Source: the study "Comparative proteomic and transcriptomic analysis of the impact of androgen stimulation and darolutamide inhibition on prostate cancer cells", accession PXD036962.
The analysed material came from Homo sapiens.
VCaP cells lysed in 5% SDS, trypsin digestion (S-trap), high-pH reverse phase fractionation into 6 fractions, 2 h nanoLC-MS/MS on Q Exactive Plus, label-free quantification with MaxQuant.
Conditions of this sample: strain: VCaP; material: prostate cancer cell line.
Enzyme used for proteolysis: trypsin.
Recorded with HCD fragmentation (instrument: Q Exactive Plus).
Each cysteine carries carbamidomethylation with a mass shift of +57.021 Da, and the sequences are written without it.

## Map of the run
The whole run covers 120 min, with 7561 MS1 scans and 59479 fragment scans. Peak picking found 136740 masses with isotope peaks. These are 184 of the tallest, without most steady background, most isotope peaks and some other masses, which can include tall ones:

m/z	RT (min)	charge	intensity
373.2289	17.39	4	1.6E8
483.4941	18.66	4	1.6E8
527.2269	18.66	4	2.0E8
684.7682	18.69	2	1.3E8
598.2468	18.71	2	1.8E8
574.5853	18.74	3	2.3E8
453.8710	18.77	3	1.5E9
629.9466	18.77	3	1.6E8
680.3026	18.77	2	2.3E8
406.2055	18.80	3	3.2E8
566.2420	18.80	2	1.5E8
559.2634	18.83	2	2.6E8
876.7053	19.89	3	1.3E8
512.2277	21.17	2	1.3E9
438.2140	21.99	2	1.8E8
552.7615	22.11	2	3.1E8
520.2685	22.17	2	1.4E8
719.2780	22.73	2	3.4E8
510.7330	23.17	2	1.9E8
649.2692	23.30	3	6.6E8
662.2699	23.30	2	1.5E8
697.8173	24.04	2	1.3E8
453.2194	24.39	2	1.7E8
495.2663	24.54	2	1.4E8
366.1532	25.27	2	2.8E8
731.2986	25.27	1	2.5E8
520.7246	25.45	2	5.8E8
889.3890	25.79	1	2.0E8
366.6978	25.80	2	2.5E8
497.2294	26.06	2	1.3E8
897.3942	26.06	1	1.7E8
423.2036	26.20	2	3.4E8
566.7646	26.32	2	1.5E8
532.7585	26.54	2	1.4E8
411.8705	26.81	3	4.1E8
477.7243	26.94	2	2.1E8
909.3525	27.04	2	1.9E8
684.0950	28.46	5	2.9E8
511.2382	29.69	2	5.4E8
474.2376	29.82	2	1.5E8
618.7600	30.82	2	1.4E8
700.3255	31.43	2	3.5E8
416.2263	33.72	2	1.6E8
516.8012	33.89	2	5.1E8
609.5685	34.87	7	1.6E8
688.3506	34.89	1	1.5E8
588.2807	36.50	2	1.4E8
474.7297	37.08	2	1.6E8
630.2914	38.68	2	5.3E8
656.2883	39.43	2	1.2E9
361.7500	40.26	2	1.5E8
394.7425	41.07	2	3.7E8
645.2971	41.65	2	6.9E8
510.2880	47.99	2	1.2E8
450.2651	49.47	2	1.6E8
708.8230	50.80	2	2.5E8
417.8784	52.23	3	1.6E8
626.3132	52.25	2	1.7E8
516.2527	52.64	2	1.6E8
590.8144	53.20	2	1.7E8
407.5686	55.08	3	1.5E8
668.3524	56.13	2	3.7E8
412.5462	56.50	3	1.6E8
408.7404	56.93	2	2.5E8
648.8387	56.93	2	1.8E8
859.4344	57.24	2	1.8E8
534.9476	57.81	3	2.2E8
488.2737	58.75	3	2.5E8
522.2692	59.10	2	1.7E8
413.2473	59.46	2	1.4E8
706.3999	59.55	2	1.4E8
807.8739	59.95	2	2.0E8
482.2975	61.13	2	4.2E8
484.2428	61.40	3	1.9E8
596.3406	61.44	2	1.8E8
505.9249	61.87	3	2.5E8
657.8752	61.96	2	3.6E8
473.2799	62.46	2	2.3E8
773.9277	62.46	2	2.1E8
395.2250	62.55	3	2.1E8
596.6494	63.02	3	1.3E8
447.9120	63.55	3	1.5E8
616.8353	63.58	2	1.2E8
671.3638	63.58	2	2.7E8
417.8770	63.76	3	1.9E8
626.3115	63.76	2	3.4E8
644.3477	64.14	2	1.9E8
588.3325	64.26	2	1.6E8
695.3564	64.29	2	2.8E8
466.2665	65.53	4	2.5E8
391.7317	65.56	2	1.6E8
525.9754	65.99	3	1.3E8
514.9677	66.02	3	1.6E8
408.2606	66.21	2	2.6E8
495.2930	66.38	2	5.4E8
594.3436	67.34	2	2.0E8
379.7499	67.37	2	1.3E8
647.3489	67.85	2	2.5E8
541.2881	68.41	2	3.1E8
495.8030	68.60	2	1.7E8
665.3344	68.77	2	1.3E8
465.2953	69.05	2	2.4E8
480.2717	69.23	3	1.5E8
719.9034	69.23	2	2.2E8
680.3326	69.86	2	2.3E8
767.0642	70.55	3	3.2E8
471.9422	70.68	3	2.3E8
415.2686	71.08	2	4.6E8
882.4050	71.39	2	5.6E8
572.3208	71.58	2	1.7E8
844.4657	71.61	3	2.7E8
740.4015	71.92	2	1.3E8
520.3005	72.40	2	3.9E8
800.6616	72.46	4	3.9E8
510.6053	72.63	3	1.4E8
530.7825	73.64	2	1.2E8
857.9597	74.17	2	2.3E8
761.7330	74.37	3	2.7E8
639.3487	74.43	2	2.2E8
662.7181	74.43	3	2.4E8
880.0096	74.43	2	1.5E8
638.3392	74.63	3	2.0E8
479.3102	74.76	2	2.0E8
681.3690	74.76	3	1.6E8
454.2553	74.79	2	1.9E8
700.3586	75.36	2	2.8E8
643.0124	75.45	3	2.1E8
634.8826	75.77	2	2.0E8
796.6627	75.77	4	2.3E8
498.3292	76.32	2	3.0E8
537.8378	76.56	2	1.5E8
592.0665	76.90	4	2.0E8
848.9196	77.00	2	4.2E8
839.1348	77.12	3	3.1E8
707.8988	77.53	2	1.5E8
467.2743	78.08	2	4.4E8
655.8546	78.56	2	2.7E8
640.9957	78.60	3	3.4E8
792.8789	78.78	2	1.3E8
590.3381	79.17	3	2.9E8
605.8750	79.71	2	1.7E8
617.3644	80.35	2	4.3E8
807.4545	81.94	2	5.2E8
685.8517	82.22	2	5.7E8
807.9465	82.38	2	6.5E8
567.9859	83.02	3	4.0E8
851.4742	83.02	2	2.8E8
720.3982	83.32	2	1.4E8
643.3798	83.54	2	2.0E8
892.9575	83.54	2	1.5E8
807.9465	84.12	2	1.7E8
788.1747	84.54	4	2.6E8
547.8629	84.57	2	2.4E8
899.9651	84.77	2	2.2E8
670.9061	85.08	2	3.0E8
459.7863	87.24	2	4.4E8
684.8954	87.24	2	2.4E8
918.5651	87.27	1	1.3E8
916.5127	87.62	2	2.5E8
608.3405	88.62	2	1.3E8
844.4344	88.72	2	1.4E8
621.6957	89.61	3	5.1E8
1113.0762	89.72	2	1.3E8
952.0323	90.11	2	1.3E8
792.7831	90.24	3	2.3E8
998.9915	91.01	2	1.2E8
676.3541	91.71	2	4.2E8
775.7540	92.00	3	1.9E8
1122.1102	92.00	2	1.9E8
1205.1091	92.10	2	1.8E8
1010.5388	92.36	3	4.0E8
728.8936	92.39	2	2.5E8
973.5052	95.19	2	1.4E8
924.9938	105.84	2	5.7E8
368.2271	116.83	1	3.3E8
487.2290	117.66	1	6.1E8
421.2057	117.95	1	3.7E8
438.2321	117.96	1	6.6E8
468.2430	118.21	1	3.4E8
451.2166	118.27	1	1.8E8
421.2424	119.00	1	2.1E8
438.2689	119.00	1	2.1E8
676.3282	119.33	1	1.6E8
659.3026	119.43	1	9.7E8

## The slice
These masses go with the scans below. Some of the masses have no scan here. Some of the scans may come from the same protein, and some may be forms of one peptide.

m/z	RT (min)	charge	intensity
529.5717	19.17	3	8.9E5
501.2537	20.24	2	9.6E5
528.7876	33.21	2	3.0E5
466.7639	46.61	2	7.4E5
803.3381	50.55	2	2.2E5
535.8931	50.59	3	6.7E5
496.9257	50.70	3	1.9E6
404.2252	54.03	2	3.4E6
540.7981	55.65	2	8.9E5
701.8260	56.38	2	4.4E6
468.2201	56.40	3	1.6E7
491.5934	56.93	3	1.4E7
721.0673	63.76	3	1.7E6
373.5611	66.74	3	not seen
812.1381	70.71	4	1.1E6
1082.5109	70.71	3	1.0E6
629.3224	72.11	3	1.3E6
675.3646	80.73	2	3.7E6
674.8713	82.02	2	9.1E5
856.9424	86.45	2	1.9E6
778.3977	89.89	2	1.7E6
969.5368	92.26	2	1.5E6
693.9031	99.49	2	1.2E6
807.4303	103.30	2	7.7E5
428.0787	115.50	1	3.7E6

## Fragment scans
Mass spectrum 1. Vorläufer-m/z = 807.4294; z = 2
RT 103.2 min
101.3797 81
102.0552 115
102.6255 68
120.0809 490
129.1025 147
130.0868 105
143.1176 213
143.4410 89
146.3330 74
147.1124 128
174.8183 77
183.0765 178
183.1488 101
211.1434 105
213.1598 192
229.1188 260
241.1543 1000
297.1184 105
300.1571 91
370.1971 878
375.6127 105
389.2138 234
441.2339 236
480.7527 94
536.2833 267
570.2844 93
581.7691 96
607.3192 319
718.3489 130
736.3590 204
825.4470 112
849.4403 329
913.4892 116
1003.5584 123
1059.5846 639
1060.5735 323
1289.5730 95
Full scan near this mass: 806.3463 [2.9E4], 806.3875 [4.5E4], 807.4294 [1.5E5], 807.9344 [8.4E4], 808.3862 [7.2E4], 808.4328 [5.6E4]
Interpretation: [Formyl]-IVEANPLLEAFGNAK, 0.85
From: Unconventional myosin-VI (MYO6, Q9UM54)
Interpreted peaks:
147.1124	y1
389.2138	y4
536.2833	y5
607.3192	y6
736.3590	y7
849.4403	y8
1059.5846	y10
241.1543	b2
370.1971	b3
441.2339	b4
129.1025	y1-H2O
130.0868	y1-NH3
718.3489	y7-H2O
1060.5735	b10-H2O
213.1598	a2
183.1488	PL-CO internal
211.1434	PL internal
229.1188	VE internal
300.1571	VEA internal
102.0552	imm. E
120.0809	imm. F

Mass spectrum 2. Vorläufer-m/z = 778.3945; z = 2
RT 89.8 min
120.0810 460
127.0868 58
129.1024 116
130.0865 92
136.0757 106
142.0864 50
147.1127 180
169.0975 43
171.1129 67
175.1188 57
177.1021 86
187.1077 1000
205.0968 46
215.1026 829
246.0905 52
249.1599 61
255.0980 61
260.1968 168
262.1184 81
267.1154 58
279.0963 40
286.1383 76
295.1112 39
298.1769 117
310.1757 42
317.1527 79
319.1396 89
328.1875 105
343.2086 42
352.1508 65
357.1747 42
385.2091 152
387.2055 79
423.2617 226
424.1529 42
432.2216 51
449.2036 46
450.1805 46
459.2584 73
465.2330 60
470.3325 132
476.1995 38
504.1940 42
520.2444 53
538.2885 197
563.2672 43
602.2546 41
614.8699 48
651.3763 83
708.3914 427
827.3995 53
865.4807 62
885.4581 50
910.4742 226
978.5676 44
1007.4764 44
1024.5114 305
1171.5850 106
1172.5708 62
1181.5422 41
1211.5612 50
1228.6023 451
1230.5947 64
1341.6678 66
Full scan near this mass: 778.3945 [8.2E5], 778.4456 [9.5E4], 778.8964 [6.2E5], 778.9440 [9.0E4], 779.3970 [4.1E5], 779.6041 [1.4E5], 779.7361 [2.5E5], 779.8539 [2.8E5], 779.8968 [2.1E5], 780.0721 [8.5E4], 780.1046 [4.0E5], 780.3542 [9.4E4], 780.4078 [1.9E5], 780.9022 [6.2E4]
Interpretation: DVIGFNMAGLDYLK, 0.99
From: WD repeat-containing protein 3 (WDR3, Q9UNX4)
Interpreted peaks:
147.1127	y1
260.1968	y2
423.2617	y3
538.2885	y4
651.3763	y5
708.3914	y6
910.4742	y8
1024.5114	y9
1171.5850	y10
1228.6023	y11
215.1026	b2
328.1875	b3
385.2091	b4
129.1024	y1-H2O
130.0865	y1-NH3
1007.4764	y9-NH3
310.1757	b3-H2O
187.1077	a2
171.1129	IG internal
177.1021	GF-CO internal
205.0968	GF internal
246.0905	NM internal
262.1184	FN internal
279.0963	DY internal
286.1383	GLD internal
319.1396	GFN internal
357.1747	AGLD internal
432.2216	IGFN internal
449.2036	GLDY internal
450.1805	GFNM internal
120.0810	imm. F
136.0757	imm. Y

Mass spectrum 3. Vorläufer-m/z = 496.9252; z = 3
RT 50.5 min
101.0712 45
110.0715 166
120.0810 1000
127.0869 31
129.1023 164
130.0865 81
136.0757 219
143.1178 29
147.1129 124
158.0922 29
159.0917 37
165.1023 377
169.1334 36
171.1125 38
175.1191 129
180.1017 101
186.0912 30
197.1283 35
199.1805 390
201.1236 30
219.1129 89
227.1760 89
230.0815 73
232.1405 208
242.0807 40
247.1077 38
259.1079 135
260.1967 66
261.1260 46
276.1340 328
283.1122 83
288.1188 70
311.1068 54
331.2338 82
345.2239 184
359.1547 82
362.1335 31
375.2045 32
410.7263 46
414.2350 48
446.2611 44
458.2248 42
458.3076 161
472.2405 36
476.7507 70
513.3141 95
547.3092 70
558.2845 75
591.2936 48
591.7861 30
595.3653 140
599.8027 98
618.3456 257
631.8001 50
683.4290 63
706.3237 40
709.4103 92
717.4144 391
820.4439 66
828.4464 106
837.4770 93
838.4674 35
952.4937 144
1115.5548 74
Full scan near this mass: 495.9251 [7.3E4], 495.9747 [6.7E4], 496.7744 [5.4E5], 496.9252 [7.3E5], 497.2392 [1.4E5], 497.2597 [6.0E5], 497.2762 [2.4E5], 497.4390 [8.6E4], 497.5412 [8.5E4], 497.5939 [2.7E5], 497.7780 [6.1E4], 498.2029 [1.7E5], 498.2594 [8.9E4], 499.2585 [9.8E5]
Interpretation: IIM[Oxidation]YDQNHLLGR, 0.99
From: RNA polymerase-associated protein CTR9 homolog (CTR9, Q6PD62)
Interpreted peaks:
175.1191	y1
232.1405	y2
345.2239	y3
458.3076	y4
595.3653	y5
709.4103	y6
837.4770	y7
952.4937	y8
476.7507	y8++
1115.5548	y9
558.2845	y9++
631.8001	y10++
227.1760	b2
158.0922	y1-NH3
820.4439	y7-NH3
410.7263	y7-NH3++
599.8027	y10-CH4SO++
199.1805	a2
101.0712	imm. Q
110.0715	imm. H
136.0757	imm. Y

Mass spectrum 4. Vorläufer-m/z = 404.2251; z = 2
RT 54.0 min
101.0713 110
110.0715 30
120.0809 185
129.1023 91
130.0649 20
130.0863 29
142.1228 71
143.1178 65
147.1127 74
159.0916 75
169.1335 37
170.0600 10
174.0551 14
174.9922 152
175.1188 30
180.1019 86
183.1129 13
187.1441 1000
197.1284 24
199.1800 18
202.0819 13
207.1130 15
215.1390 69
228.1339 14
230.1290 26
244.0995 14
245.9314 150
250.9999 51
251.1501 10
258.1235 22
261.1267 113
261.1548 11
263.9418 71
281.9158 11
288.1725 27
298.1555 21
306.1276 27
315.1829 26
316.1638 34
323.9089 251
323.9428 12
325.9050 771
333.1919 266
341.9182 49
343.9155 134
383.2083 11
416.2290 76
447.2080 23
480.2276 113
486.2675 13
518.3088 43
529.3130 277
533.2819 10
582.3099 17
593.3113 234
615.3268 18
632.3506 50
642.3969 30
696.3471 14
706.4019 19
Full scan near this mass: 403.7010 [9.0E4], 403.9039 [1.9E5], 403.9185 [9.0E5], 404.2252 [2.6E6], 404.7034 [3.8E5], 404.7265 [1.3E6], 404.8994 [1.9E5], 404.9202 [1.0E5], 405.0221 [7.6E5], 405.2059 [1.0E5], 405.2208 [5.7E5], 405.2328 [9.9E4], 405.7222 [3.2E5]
Interpretation: no confident match

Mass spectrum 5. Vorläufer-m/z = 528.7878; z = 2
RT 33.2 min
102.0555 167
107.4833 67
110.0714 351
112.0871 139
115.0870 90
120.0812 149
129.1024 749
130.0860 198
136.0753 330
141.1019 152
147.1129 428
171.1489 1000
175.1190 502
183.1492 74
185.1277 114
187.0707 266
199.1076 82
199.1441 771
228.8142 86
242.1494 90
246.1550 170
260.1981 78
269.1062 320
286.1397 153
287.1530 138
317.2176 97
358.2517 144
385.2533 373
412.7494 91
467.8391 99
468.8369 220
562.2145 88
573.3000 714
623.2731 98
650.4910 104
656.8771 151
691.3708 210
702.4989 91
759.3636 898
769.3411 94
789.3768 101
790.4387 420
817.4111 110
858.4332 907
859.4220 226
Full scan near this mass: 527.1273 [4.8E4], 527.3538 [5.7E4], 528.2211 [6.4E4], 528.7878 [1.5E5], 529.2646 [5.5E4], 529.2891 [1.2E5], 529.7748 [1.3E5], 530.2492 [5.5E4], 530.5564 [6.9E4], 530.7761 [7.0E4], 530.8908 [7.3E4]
Interpretation: VVVGEPTEAR, 0.99
From: Solute carrier family 45 member 3 (SLC45A3, Q96JT2)
Interpreted peaks:
175.1190	y1
246.1550	y2
573.3000	y5
287.1530	y5++
759.3636	y7
858.4332	y8
199.1441	b2
171.1489	a2
187.0707	GE internal
199.1076	PT internal
286.1397	VGE internal
102.0555	imm. E
112.0871	imm. R-NH3

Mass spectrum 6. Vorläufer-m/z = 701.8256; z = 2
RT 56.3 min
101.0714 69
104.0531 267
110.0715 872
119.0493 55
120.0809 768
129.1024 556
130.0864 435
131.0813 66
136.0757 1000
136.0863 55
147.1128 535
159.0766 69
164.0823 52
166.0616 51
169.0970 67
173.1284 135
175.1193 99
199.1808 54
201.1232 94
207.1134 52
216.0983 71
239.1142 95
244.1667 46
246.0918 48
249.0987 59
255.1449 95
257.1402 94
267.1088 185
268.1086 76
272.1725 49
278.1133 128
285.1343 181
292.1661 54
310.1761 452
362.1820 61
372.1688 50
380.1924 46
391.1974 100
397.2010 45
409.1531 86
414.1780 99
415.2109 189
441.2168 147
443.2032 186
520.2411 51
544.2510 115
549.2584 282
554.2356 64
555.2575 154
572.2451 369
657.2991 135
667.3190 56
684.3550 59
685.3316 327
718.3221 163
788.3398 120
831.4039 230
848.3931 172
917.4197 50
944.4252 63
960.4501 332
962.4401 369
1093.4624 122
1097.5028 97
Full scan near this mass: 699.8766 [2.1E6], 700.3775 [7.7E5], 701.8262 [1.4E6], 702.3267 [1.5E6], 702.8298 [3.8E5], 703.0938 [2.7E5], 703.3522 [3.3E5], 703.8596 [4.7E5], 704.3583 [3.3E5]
Interpretation: ASFHELYNMYK, 0.99
From: Unconventional myosin-VI (MYO6, Q9UM54)
Interpreted peaks:
147.1128	y1
310.1761	y2
441.2168	y3
555.2575	y4
718.3221	y5
831.4039	y6
960.4501	y7
1097.5028	y8
549.2584	y8++
159.0766	b2
443.2032	b4
572.2451	b5
685.3316	b6
848.3931	b7
962.4401	b8
129.1024	y1-H2O
130.0864	y1-NH3
292.1661	y2-H2O
657.2991	y10-H2O++
554.2356	b5-H2O
667.3190	b6-H2O
944.4252	b8-H2O
131.0813	a2
415.2109	a4
544.2510	a5
239.1142	HE-CO internal
246.0918	NM internal
249.0987	HE-H2O internal
257.1402	FH-CO internal
267.1088	HE internal
278.1133	YN internal
285.1343	FH internal
362.1820	HEL-H2O internal
372.1688	SFH internal
380.1924	HEL internal
391.1974	LYN internal
409.1531	YNM internal
414.1780	FHE internal
520.2411	ELYN internal
104.0531	imm. M
110.0715	imm. H
120.0809	imm. F
136.0757	imm. Y

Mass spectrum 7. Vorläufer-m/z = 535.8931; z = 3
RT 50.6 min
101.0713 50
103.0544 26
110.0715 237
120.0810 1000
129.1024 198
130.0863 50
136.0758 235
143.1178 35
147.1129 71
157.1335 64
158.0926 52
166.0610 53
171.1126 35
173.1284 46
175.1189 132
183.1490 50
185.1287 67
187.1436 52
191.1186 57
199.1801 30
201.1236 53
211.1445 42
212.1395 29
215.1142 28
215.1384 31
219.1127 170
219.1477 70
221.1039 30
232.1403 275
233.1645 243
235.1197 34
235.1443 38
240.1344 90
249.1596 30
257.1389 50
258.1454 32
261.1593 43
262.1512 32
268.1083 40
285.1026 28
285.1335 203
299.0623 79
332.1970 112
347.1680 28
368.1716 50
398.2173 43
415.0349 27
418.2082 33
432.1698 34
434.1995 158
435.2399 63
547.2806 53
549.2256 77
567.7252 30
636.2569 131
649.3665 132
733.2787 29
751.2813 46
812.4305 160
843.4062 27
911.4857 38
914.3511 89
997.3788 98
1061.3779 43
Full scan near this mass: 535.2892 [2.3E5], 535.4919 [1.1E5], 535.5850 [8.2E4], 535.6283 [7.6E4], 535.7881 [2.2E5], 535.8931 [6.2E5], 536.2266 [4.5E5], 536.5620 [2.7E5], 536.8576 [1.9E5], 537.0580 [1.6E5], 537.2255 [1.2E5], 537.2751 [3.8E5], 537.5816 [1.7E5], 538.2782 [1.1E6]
Interpretation: FLFHM[Oxidation]YDSDSDGR, 0.99
From: Calcineurin B homologous protein 3 (TESC, Q96BS2)
Interpreted peaks:
175.1189	y1
232.1403	y2
347.1680	y3
434.1995	y4
549.2256	y5
636.2569	y6
751.2813	y7
914.3511	y8
1061.3779	y9
261.1593	b2
158.0926	y1-NH3
215.1142	y2-NH3
733.2787	y7-H2O
997.3788	y9-CH4SO
233.1645	a2
257.1389	FH-CO internal
285.1026	HM[Oxidation] internal
285.1335	FH internal
398.2173	LFH internal
432.1698	FHM[Oxidation] internal
110.0715	imm. H
120.0810	imm. F
136.0758	imm. Y

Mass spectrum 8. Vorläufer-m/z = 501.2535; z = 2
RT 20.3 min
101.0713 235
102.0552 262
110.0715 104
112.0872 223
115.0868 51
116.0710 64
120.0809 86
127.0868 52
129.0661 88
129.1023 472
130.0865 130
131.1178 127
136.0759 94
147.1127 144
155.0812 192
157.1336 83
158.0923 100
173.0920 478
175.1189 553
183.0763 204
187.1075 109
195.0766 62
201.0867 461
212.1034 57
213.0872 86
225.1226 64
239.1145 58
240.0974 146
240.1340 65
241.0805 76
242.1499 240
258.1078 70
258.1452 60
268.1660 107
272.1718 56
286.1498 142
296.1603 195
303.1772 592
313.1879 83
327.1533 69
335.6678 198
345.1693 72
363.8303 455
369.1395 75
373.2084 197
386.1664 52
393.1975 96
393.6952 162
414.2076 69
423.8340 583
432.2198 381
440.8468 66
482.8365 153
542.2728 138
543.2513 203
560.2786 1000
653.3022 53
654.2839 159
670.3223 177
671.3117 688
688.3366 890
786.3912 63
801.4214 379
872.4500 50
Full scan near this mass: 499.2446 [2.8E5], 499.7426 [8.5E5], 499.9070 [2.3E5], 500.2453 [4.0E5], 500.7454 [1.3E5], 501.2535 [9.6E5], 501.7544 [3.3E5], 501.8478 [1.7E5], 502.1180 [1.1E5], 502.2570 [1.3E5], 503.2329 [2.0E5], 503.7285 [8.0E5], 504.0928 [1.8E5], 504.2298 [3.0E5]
Interpretation: EALQQEQR, 0.99
From: TRAF3-interacting protein 1 (TRAF3IP1, Q8TDR0) (or a close relative)
Interpreted peaks:
175.1189	y1
303.1772	y2
432.2198	y3
560.2786	y4
688.3366	y5
801.4214	y6
872.4500	y7
201.0867	b2
158.0923	y1-NH3
286.1498	y2-NH3
414.2076	y3-H2O
542.2728	y4-H2O
543.2513	y4-NH3
670.3223	y5-H2O
671.3117	y5-NH3
335.6678	y5-H2O++
183.0763	b2-H2O
296.1603	b3-H2O
102.0552	a1
173.0920	a2
240.0974	QE-H2O internal
242.1499	LQ internal
258.1078	QE internal
313.1879	ALQ internal
386.1664	QQE internal
101.0713	imm. Q
112.0872	imm. R-NH3

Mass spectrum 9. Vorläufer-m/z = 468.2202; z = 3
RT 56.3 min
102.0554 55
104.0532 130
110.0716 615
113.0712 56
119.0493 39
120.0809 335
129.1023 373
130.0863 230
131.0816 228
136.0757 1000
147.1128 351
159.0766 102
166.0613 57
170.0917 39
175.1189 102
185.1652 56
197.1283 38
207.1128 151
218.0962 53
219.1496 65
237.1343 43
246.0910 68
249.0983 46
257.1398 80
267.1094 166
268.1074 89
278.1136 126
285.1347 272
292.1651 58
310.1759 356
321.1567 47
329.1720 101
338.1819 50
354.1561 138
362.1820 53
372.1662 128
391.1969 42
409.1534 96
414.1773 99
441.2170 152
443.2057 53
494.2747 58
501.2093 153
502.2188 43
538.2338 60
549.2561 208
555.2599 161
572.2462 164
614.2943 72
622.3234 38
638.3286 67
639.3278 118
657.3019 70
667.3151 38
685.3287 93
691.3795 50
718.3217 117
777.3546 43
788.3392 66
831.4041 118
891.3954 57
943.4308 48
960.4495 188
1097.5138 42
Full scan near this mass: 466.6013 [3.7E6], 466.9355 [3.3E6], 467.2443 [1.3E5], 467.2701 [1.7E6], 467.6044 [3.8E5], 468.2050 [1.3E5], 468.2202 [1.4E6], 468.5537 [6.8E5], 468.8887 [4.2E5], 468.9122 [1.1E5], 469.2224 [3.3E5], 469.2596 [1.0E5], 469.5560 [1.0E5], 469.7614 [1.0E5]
The same neutral mass as scan 6, in a different charge state and at about the same time. The peaks in common include scan 6's y2, y3, y4, y5, y6, y7, y8 and y8++.
Interpretation: ASFHELYNMYK, 0.99
From: Unconventional myosin-VI (MYO6, Q9UM54)
Interpreted peaks:
147.1128	y1
310.1759	y2
441.2170	y3
555.2599	y4
718.3217	y5
831.4041	y6
960.4495	y7
1097.5138	y8
549.2561	y8++
159.0766	b2
443.2057	b4
572.2462	b5
685.3287	b6
129.1023	y1-H2O
130.0863	y1-NH3
292.1651	y2-H2O
538.2338	y4-NH3
943.4308	y7-NH3
657.3019	y10-H2O++
667.3151	b6-H2O
131.0816	a2
218.0962	NM-CO internal
246.0910	NM internal
249.0983	HE-H2O internal
257.1398	FH-CO internal
267.1094	HE internal
278.1136	YN internal
285.1347	FH internal
354.1561	SFH-H2O internal
372.1662	SFH internal
391.1969	LYN internal
409.1534	YNM internal
414.1773	FHE internal
501.2093	SFHE internal
102.0554	imm. E
104.0532	imm. M
110.0716	imm. H
120.0809	imm. F
136.0757	imm. Y

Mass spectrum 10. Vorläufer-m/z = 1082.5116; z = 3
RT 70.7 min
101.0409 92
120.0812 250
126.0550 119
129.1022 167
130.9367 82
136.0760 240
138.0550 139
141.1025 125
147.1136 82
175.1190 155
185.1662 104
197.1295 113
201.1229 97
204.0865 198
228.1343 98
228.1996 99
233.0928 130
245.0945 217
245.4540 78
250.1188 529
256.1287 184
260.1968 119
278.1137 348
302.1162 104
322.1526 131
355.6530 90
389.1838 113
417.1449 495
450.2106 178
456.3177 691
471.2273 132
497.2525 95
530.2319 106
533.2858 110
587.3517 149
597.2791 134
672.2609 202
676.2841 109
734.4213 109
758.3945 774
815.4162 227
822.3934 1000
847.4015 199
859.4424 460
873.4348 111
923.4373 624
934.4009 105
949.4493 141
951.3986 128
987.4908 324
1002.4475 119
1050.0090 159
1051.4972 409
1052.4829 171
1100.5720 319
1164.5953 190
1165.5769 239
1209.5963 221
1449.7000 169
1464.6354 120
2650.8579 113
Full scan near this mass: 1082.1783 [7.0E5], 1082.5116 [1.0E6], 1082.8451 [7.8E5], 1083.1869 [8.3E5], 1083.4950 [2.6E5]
Interpretation: NYSEGLTM[Oxidation]HTHIVSTSNFSETSAFMPVLK picked at isotope +1, 0.50; or NYSEGLTM[Oxidation]HTHIVSTSN[Deamidated]FSETSAFMPVLK, 0.35
From: Protein transport protein Sec31A (SEC31A, O94979)
Interpreted peaks (first sequence):
147.1136	y1
260.1968	y2
456.3177	y4
587.3517	y5
734.4213	y6
1209.5963	y11
873.4348	y16++
278.1137	b2
129.1022	y1-H2O
250.1188	a2
120.0812	imm. F
136.0760	imm. Y

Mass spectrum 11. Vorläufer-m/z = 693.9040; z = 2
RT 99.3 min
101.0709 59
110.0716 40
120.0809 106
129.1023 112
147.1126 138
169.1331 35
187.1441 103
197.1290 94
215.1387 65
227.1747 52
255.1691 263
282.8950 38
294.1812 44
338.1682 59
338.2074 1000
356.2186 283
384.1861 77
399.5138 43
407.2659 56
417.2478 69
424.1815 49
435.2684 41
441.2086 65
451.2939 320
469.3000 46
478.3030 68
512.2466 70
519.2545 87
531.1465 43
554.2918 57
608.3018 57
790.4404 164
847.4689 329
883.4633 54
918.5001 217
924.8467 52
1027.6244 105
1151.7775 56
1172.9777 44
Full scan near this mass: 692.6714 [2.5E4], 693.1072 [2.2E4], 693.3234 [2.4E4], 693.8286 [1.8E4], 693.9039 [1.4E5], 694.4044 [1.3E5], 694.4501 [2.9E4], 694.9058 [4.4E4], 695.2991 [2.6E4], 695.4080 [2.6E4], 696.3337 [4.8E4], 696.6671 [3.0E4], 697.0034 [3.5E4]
Interpretation: [Formyl]-IITLAGPTNAIFK, 0.90
From: Poly(rC)-binding protein 2 (PCBP2, Q15366)
Interpreted peaks:
147.1126	y1
294.1812	y2
407.2659	y3
478.3030	y4
790.4404	y7
847.4689	y8
918.5001	y9
255.1691	b2
356.2186	b3
469.3000	b4
129.1023	y1-H2O
338.2074	b3-H2O
451.2939	b4-H2O
227.1747	a2
187.1441	IT-CO internal
197.1290	IT-H2O internal
215.1387	IT internal
384.1861	PTNA internal
120.0809	imm. F

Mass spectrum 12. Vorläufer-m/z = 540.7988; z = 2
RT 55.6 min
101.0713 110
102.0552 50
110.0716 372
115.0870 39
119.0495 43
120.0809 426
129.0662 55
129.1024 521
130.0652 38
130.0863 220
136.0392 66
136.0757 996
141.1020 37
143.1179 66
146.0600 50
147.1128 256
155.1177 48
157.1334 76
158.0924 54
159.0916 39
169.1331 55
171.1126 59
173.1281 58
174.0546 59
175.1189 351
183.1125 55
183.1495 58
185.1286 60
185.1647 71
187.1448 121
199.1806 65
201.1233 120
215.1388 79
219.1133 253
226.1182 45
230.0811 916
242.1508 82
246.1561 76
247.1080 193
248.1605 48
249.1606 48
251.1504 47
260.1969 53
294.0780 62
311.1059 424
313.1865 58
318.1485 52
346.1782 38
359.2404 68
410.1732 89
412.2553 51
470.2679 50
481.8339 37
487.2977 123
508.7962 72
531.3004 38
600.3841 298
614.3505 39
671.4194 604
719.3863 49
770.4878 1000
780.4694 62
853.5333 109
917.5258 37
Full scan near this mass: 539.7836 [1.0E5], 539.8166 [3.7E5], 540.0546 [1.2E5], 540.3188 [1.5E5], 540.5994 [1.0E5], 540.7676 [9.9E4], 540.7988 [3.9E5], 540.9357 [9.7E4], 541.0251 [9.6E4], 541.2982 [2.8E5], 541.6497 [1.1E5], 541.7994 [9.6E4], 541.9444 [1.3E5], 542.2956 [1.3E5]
Interpretation: YM[Oxidation]VALQIAR, 0.99
From: Transcription elongation factor SPT6 (SUPT6H, Q7KZ85)
Interpreted peaks:
175.1189	y1
246.1561	y2
359.2404	y3
487.2977	y4
600.3841	y5
671.4194	y6
770.4878	y7
917.5258	y8
311.1059	b2
410.1732	b3
158.0924	y1-NH3
470.2679	y4-NH3
247.1080	b2-CH4SO
346.1782	b3-CH4SO
508.7962	prec-CH4SO++
143.1179	VA-CO internal
157.1334	AL-CO internal
171.1126	VA internal
185.1286	AL internal
242.1508	LQ internal
313.1865	ALQ internal
318.1485	M[Oxidation]VA internal
412.2553	VALQ internal
101.0713	imm. Q
136.0757	imm. Y

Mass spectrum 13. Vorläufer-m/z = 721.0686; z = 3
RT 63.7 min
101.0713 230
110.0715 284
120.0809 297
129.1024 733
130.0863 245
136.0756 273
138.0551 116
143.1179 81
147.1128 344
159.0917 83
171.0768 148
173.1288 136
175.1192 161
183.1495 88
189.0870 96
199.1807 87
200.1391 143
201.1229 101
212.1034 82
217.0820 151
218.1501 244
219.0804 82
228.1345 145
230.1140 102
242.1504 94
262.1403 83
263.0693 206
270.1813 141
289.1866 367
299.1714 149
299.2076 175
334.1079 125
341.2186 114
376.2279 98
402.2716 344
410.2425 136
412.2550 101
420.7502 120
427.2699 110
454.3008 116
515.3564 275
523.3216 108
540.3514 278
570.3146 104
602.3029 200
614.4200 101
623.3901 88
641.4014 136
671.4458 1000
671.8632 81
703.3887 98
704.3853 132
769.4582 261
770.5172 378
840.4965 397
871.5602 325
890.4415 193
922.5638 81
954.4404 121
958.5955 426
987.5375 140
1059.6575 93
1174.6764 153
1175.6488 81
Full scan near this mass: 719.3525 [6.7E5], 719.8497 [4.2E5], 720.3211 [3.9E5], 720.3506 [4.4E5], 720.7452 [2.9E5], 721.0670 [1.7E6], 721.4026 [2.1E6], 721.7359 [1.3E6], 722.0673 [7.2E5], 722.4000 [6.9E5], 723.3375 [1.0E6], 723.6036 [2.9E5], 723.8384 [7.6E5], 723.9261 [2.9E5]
Interpretation: KAVQLTQAM[Oxidation]DTSTVGVLLAAK, 0.99
From: Protein transport protein Sec31A (SEC31A, O94979)
Interpreted peaks:
147.1128	y1
218.1501	y2
289.1866	y3
402.2716	y4
515.3564	y5
614.4200	y6
671.4458	y7
770.5172	y8
871.5602	y9
958.5955	y10
1059.6575	y11
1174.6764	y12
200.1391	b2
299.2076	b3
427.2699	b4
540.3514	b5
641.4014	b6
769.4582	b7
840.4965	b8
420.7502	b8++
987.5375	b9
602.3029	b11++
129.1024	y1-H2O
130.0863	y1-NH3
201.1229	y2-NH3
410.2425	b4-NH3
523.3216	b5-NH3
623.3901	b6-H2O
376.2279	b7-H2O++
171.0768	TS-H2O internal
189.0870	TS internal
212.1034	TQ-H2O internal
217.0820	DT internal
219.0804	AM[Oxidation] internal
228.1345	VQ internal
230.1140	TQ internal
242.1504	QL internal
263.0693	M[Oxidation]D internal
270.1813	GVL internal
299.1714	AVQ internal
334.1079	AM[Oxidation]D internal
341.2186	VQL internal
412.2550	AVQL internal
101.0713	imm. Q

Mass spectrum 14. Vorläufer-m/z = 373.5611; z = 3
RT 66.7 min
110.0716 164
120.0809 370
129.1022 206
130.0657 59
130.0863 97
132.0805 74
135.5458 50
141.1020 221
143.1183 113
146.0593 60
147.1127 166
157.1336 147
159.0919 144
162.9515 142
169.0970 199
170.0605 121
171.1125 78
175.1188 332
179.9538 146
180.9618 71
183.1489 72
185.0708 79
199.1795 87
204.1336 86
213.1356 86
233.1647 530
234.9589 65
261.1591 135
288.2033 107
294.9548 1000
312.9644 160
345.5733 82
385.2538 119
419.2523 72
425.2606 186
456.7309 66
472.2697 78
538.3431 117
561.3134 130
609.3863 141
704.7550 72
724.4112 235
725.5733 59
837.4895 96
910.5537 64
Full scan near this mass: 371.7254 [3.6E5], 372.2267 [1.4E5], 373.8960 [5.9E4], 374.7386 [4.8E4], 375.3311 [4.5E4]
Interpretation: LPALDALHLR, 0.99
From: Leucine-rich repeat-containing protein 26 (LRRC26, Q2I0M4)
Interpreted peaks:
175.1188	y1
288.2033	y2
425.2606	y3
213.1356	y3++
538.3431	y4
609.3863	y5
724.4112	y6
837.4895	y7
419.2523	y7++
261.1591	y4-NH3++
183.1489	a2
110.0716	imm. H

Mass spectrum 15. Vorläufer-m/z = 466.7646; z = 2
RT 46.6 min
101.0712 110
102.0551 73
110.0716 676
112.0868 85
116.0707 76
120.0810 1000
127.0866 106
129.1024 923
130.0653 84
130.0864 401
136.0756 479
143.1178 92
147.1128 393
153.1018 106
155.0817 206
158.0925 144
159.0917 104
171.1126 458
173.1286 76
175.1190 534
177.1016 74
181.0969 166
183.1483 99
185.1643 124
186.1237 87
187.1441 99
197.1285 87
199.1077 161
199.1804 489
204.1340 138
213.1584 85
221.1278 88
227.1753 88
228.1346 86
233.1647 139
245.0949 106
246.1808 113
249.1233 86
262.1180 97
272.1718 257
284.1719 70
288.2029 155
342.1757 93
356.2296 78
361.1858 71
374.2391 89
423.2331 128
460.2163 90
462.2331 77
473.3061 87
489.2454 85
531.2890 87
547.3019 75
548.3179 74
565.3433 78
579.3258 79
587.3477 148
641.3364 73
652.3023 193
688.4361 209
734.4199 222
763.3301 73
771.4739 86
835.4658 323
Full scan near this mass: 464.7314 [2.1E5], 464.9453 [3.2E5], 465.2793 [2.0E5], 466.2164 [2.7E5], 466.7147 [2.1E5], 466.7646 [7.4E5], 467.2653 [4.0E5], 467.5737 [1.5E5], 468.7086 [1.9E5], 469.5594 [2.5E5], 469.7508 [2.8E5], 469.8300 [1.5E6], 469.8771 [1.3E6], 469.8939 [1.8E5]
Interpretation: none found

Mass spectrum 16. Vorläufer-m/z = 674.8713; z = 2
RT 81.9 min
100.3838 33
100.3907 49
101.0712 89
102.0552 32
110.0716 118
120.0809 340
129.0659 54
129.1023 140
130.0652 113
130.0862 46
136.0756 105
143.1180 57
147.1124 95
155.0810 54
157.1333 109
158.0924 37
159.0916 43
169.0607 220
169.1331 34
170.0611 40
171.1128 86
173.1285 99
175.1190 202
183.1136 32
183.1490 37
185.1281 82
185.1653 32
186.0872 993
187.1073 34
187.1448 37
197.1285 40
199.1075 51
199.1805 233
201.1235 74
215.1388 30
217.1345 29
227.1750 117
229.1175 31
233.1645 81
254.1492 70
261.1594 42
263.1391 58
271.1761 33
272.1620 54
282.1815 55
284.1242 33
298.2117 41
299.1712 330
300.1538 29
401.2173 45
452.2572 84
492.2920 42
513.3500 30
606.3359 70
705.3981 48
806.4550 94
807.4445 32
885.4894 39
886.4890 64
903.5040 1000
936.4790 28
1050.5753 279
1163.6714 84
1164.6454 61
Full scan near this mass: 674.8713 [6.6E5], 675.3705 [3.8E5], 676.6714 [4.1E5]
Interpretation: GQIFPTVNGLFR, 0.99
From: Transcription elongation factor SPT6 (SUPT6H, Q7KZ85)
Interpreted peaks:
175.1190	y1
492.2920	y4
606.3359	y5
705.3981	y6
806.4550	y7
903.5040	y8
452.2572	y8++
1050.5753	y9
1163.6714	y10
186.0872	b2
299.1712	b3
885.4894	y8-H2O
886.4890	y8-NH3
169.0607	b2-NH3
158.0924	a2
271.1761	a3
143.1180	GL-CO internal
171.1128	GL internal
173.1285	TV-CO internal
183.1136	TV-H2O internal
199.1075	PT internal
201.1235	TV internal
233.1645	IF-CO internal
261.1594	IF internal
101.0712	imm. Q
120.0809	imm. F

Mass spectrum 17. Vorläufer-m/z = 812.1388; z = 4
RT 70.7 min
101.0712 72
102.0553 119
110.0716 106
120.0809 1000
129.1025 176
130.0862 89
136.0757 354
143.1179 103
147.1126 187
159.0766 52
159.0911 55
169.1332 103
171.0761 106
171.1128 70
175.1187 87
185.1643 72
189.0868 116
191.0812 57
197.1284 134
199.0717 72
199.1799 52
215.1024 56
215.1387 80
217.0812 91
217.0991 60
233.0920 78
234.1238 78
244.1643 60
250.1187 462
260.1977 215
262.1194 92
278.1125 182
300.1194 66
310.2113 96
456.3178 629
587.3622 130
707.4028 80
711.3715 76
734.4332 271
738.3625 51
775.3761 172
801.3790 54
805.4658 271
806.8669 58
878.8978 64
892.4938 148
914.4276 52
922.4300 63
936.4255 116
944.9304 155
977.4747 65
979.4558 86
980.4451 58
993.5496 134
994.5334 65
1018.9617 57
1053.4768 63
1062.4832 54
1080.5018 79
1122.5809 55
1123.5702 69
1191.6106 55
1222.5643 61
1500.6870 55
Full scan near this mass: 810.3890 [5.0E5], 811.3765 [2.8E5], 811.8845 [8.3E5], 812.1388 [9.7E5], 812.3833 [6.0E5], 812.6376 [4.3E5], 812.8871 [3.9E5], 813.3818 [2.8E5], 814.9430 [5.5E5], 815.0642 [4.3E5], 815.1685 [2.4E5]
Interpretation: NYSEGLTM[Oxidation]HTHIVSTSNFSETSAFMPVLK picked at isotope +1, 0.90
From: Protein transport protein Sec31A (SEC31A, O94979)
Interpreted peaks:
147.1126	y1
260.1977	y2
456.3178	y4
587.3622	y5
734.4332	y6
805.4658	y7
892.4938	y8
993.5496	y9
1122.5809	y10
278.1125	b2
944.9304	b17++
129.1025	y1-H2O
130.0862	y1-NH3
1191.6106	y11-H2O
914.4276	y17-NH3++
878.8978	b16-H2O++
936.4255	b17-NH3++
1053.4768	b19-NH3++
250.1187	a2
143.1179	GL-CO internal
159.0766	SA internal
169.1332	PV-CO internal
171.0761	ST-H2O internal
171.1128	GL internal
189.0868	ST internal
197.1284	PV internal
199.0717	SE-H2O internal
215.1387	LT internal
217.0812	SE internal
234.1238	NF-CO internal
262.1194	NF internal
310.2113	PVL internal
102.0553	imm. E
110.0716	imm. H
120.0809	imm. F
136.0757	imm. Y

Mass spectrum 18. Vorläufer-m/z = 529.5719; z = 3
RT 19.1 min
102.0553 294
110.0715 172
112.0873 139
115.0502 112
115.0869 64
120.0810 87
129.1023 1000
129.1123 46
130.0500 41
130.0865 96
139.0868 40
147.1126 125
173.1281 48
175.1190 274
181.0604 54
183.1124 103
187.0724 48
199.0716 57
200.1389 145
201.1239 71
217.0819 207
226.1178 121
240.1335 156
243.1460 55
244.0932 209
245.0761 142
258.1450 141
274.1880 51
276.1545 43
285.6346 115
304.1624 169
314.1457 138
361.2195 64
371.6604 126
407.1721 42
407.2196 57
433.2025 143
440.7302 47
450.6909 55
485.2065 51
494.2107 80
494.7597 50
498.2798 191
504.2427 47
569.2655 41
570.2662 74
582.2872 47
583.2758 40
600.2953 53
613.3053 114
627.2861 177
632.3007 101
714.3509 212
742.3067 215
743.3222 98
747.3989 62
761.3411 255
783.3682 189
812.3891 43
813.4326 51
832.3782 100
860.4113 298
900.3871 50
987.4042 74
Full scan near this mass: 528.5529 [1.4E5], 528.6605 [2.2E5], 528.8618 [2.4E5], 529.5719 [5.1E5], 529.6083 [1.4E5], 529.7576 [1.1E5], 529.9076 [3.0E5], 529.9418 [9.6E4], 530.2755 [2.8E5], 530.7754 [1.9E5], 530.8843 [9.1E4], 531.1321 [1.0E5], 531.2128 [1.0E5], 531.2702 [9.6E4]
Interpretation: DENKLSSAN[Deamidated]GHEER, 0.99
From: RNA-binding protein 39 (RBM39, Q14498)
Interpreted peaks:
175.1190	y1
304.1624	y2
433.2025	y3
570.2662	y4
285.6346	y4++
627.2861	y5
314.1457	y5++
742.3067	y6
371.6604	y6++
407.1721	y7++
900.3871	y8
450.6909	y8++
987.4042	y9
494.2107	y9++
245.0761	b2
600.2953	b5
485.2065	y9-H2O++
582.2872	b5-H2O
583.2758	b5-NH3
217.0819	a2
244.0932	AN[Deamidated]G internal
102.0553	imm. E
110.0715	imm. H
112.0873	imm. R-NH3
129.1123	imm. R

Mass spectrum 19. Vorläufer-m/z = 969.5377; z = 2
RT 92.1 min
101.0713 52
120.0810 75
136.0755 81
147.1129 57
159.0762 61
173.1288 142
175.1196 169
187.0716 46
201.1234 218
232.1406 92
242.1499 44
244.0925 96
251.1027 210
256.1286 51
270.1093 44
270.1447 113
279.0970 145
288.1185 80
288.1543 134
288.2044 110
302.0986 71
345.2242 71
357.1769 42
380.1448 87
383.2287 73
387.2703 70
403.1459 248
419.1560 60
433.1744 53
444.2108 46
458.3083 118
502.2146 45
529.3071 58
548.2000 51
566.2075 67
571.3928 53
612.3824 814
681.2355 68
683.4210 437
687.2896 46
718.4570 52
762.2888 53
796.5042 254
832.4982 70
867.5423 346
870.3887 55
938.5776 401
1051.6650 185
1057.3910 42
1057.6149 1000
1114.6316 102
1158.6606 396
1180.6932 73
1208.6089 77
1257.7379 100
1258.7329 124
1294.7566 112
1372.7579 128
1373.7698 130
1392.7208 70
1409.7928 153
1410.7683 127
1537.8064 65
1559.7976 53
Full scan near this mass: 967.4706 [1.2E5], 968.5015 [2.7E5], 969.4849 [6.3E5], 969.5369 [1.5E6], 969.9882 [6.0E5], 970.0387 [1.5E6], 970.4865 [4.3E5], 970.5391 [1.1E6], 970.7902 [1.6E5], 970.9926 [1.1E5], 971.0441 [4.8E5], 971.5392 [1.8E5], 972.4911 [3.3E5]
Interpretation: SLSLQDNELAALAPGLLGR, 0.99
From: Leucine-rich repeat-containing protein 26 (LRRC26, Q2I0M4)
Interpreted peaks:
175.1196	y1
232.1406	y2
345.2242	y3
458.3083	y4
612.3824	y6
683.4210	y7
796.5042	y8
867.5423	y9
938.5776	y10
1051.6650	y11
1294.7566	y13
201.1234	b2
288.1543	b3
270.1447	b3-H2O
383.2287	b4-H2O
870.3887	b8-NH3
173.1288	a2
242.1499	LQ internal
244.0925	QD internal
357.1769	LQD internal
444.2108	SLQD internal
101.0713	imm. Q
Probably co-isolated: DYTGEDVTPQNFLAVLR (2+), giving b2 279.0970, y2 288.2044, b3 380.1448, y3 387.2703, b5 566.2075, y5 571.3928, b6 681.2355, y6 718.4570, y9 1057.6149, y10 1158.6606, y11 1257.7379, y12 1372.7579

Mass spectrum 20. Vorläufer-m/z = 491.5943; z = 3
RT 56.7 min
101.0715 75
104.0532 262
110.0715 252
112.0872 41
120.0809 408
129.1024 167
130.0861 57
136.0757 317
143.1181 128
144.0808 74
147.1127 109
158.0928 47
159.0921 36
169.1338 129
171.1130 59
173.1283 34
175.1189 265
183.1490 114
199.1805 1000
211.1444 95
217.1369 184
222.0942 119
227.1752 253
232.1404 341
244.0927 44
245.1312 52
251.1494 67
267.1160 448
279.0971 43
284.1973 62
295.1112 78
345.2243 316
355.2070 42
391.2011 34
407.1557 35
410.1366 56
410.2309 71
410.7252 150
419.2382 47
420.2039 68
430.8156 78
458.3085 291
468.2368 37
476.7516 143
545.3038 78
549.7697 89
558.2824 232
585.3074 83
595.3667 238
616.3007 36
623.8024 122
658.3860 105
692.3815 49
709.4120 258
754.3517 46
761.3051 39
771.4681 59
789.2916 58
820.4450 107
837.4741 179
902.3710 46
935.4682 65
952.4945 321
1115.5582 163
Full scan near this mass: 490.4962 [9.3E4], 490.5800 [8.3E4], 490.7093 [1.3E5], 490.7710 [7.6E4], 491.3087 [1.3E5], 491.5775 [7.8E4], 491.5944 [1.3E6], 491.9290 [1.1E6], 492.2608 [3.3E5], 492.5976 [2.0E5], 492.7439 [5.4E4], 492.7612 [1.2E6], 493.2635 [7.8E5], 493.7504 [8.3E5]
Relative to scan 3, this peptide measures about 15.99 Da lighter. Recurring here: scan 3's y4, y5, y6, y7, y8, y8++, y9 and y9++. Shifted by that mass, divided by the ion's charge: that scan's y10++ to 623.8024.
Interpretation: IIMYDQNHLLGR, 0.99
From: RNA polymerase-associated protein CTR9 homolog (CTR9, Q6PD62)
Interpreted peaks:
175.1189	y1
232.1404	y2
345.2243	y3
458.3085	y4
595.3667	y5
709.4120	y6
355.2070	y6++
837.4741	y7
419.2382	y7++
952.4945	y8
476.7516	y8++
1115.5582	y9
558.2824	y9++
623.8024	y10++
227.1752	b2
158.0928	y1-NH3
692.3815	y6-NH3
820.4450	y7-NH3
410.7252	y7-NH3++
935.4682	y8-NH3
468.2368	y8-NH3++
549.7697	y9-NH3++
199.1805	a2
143.1181	LG-CO internal
171.1130	LG internal
217.1369	IM-CO internal
244.0927	DQ internal
245.1312	IM internal
251.1494	HL internal
267.1160	MY-CO internal
279.0971	YD internal
284.1973	LLG internal
295.1112	MY internal
407.1557	YDQ internal
410.1366	MYD internal
101.0715	imm. Q
104.0532	imm. M
110.0715	imm. H
112.0872	imm. R-NH3
136.0757	imm. Y

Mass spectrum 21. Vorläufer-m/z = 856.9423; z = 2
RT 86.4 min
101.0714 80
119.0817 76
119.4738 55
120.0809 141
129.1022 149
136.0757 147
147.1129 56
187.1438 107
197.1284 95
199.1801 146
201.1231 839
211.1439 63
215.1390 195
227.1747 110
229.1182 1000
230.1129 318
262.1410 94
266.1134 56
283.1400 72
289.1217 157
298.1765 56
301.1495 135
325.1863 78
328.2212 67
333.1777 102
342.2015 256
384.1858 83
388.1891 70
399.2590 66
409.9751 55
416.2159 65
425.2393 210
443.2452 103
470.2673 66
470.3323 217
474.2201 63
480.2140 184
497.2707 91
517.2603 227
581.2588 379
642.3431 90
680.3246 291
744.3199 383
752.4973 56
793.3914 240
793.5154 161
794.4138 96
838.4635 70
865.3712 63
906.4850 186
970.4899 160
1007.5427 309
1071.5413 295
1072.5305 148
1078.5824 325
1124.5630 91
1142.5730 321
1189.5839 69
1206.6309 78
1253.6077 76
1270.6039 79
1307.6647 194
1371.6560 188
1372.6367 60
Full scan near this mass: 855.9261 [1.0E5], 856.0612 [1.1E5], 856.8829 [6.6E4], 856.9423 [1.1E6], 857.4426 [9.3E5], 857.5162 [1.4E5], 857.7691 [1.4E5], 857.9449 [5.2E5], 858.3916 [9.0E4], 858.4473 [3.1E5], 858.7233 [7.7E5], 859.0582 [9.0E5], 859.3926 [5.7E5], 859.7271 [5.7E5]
Interpretation: DLITQATLLYTM[Oxidation]ADK, 0.99
From: RNA polymerase-associated protein CTR9 homolog (CTR9, Q6PD62)
Interpreted peaks:
147.1129	y1
262.1410	y2
333.1777	y3
480.2140	y4
581.2588	y5
744.3199	y6
970.4899	y8
1071.5413	y9
1142.5730	y10
229.1182	b2
342.2015	b3
443.2452	b4
642.3431	b6
129.1022	y1-H2O
416.2159	y4-CH4SO
517.2603	y5-CH4SO
680.3246	y6-CH4SO
1007.5427	y9-CH4SO
1078.5824	y10-CH4SO
1124.5630	y10-H2O
1206.6309	y11-CH4SO
1253.6077	y11-NH3
425.2393	b4-H2O
838.4635	b8-H2O
201.1231	a2
187.1438	IT-CO internal
197.1284	IT-H2O internal
199.1801	LI-CO internal
215.1390	IT internal
227.1747	LI internal
230.1129	TQ internal
283.1400	TQA-H2O internal
301.1495	TQA internal
328.2212	LIT internal
399.2590	ATLL internal
101.0714	imm. Q
136.0757	imm. Y

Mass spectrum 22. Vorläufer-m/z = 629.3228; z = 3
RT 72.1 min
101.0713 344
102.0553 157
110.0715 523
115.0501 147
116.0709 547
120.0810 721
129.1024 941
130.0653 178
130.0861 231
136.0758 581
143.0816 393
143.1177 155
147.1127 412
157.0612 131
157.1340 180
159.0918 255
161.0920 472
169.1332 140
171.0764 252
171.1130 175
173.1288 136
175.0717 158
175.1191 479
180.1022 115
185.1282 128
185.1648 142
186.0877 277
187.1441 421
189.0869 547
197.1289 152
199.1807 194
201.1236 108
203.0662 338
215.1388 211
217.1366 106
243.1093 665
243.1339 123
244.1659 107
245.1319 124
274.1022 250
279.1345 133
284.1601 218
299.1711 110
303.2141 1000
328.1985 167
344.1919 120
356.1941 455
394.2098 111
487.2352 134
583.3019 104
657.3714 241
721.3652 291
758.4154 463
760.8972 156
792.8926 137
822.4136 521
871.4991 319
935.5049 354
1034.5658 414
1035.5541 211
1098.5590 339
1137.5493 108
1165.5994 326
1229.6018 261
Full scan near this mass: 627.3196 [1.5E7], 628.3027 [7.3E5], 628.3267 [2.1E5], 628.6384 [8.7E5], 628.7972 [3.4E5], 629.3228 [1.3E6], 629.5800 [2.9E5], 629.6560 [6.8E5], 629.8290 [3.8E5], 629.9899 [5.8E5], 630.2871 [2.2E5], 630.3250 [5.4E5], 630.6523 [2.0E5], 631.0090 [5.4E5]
Interpretation: STIGGQIMYLTGM[Oxidation]VDKR, 0.99
From: Eukaryotic peptide chain release factor GTP-binding subunit ERF3A (GSPT1, P15170)
Interpreted peaks:
175.1191	y1
303.2141	y2
721.3652	y6
822.4136	y7
935.5049	y8
1098.5590	y9
1229.6018	y10
792.8926	y14++
189.0869	b2
1165.5994	b11
657.3714	y6-CH4SO
758.4154	y7-CH4SO
871.4991	y8-CH4SO
1034.5658	y9-CH4SO
760.8972	y14-CH4SO++
171.0764	b2-H2O
284.1601	b3-H2O
161.0920	a2
243.1093	GGQ internal
299.1711	GQI internal
356.1941	IGGQ internal
101.0713	imm. Q
136.0758	imm. Y

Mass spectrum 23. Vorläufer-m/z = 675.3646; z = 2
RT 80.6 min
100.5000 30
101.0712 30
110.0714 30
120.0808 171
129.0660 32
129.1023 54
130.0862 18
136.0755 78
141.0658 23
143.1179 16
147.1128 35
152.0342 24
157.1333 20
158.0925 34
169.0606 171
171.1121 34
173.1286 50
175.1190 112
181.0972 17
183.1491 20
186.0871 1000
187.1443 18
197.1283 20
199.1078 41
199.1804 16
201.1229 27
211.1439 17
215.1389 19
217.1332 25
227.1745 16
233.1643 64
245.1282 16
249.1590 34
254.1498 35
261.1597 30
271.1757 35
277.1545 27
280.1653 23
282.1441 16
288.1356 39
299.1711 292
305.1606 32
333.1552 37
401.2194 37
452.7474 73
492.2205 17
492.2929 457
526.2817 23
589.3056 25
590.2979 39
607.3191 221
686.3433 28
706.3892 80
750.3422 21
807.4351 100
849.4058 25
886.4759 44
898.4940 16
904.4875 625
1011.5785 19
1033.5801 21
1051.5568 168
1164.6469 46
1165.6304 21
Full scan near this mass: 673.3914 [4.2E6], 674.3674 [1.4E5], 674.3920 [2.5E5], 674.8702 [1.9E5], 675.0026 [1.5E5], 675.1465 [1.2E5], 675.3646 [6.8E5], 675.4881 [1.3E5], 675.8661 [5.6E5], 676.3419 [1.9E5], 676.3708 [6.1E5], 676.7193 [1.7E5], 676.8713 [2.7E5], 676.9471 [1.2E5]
Compared with scan 16, the neutral mass is about 0.99 Da heavier. Recurring here: that scan's b2, b3, y1 and y4. Moved by the same mass, divided by the ion's charge: that scan's y5 to 607.3191, y6 to 706.3892, y7 to 807.4351, y8 to 904.4875, y8++ to 452.7474.
Interpretation: GQIFPTVN[Deamidated]GLFR, 0.99
From: Transcription elongation factor SPT6 (SUPT6H, Q7KZ85)
Interpreted peaks:
175.1190	y1
492.2929	y4
607.3191	y5
706.3892	y6
807.4351	y7
904.4875	y8
452.7474	y8++
1051.5568	y9
526.2817	y9++
1164.6469	y10
186.0871	b2
299.1711	b3
305.1606	y2-NH3
590.2979	y5-NH3
886.4759	y8-H2O
169.0606	b2-NH3
282.1441	b3-NH3
158.0925	a2
271.1757	a3
143.1179	GL-CO internal
171.1121	GL internal
173.1286	TV-CO internal
181.0972	PT-H2O internal
199.1078	PT internal
201.1229	TV internal
217.1332	FP-CO internal
233.1643	IF-CO internal
245.1282	FP internal
261.1597	IF internal
101.0712	imm. Q
120.0808	imm. F

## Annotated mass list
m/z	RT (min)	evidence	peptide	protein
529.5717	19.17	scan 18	DENKLSSAN[Deamidated]GHEER	RBM39
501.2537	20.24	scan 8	EALQQEQR	TRAF3IP1 (or a close relative)
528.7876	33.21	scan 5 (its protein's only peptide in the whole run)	VVVGEPTEAR	SLC45A3 (rests on one peptide)
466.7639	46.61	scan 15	unlabelled	-
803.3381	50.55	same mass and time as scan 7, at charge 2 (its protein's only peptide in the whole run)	FLFHM[Oxidation]YDSDSDGR	TESC (rests on one peptide)
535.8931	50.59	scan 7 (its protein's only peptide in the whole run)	FLFHM[Oxidation]YDSDSDGR	TESC (rests on one peptide)
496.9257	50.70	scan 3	IIM[Oxidation]YDQNHLLGR	CTR9
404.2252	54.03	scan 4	unlabelled	-
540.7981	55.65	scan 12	YM[Oxidation]VALQIAR	SUPT6H
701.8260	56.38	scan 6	ASFHELYNMYK	MYO6
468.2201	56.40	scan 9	ASFHELYNMYK	MYO6
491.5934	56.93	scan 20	IIMYDQNHLLGR	CTR9
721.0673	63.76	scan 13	KAVQLTQAM[Oxidation]DTSTVGVLLAAK	SEC31A
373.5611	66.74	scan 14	LPALDALHLR	LRRC26
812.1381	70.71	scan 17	NYSEGLTM[Oxidation]HTHIVSTSNFSETSAFMPVLK picked at isotope +1	SEC31A
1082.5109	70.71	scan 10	NYSEGLTM[Oxidation]HTHIVSTSNFSETSAFMPVLK picked at isotope +1 (uncertain)	SEC31A
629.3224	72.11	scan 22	STIGGQIMYLTGM[Oxidation]VDKR	GSPT1
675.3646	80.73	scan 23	GQIFPTVN[Deamidated]GLFR	SUPT6H
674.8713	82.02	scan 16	GQIFPTVNGLFR	SUPT6H
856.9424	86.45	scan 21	DLITQATLLYTM[Oxidation]ADK	CTR9
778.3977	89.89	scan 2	DVIGFNMAGLDYLK	WDR3
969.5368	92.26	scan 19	SLSLQDNELAALAPGLLGR	LRRC26
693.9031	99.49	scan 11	[Formyl]-IITLAGPTNAIFK	PCBP2
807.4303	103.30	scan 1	[Formyl]-IVEANPLLEAFGNAK	MYO6
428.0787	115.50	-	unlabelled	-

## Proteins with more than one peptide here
- Scans 1, 6 and 9: 2 peptides of Unconventional myosin-VI (MYO6, Q9UM54). These scans cover residues 182-196 and 709-719 of its 1294 residues.
- Scans 3, 20 and 21: 2 peptides of RNA polymerase-associated protein CTR9 homolog (CTR9, Q6PD62). These scans cover residues 108-134 of its 1173 residues.
- Scans 10, 13 and 17: 2 peptides of Protein transport protein Sec31A (SEC31A, O94979). These scans cover residues 729-749 and 1181-1209 of its 1220 residues.
- Scans 12, 16 and 23: 2 peptides of Transcription elongation factor SPT6 (SUPT6H, Q7KZ85). These scans cover residues 590-598 and 1498-1509 of its 1726 residues.
- Scans 14 and 19: 2 peptides of Leucine-rich repeat-containing protein 26 (LRRC26, Q2I0M4). These scans cover residues 171-199 of its 334 residues.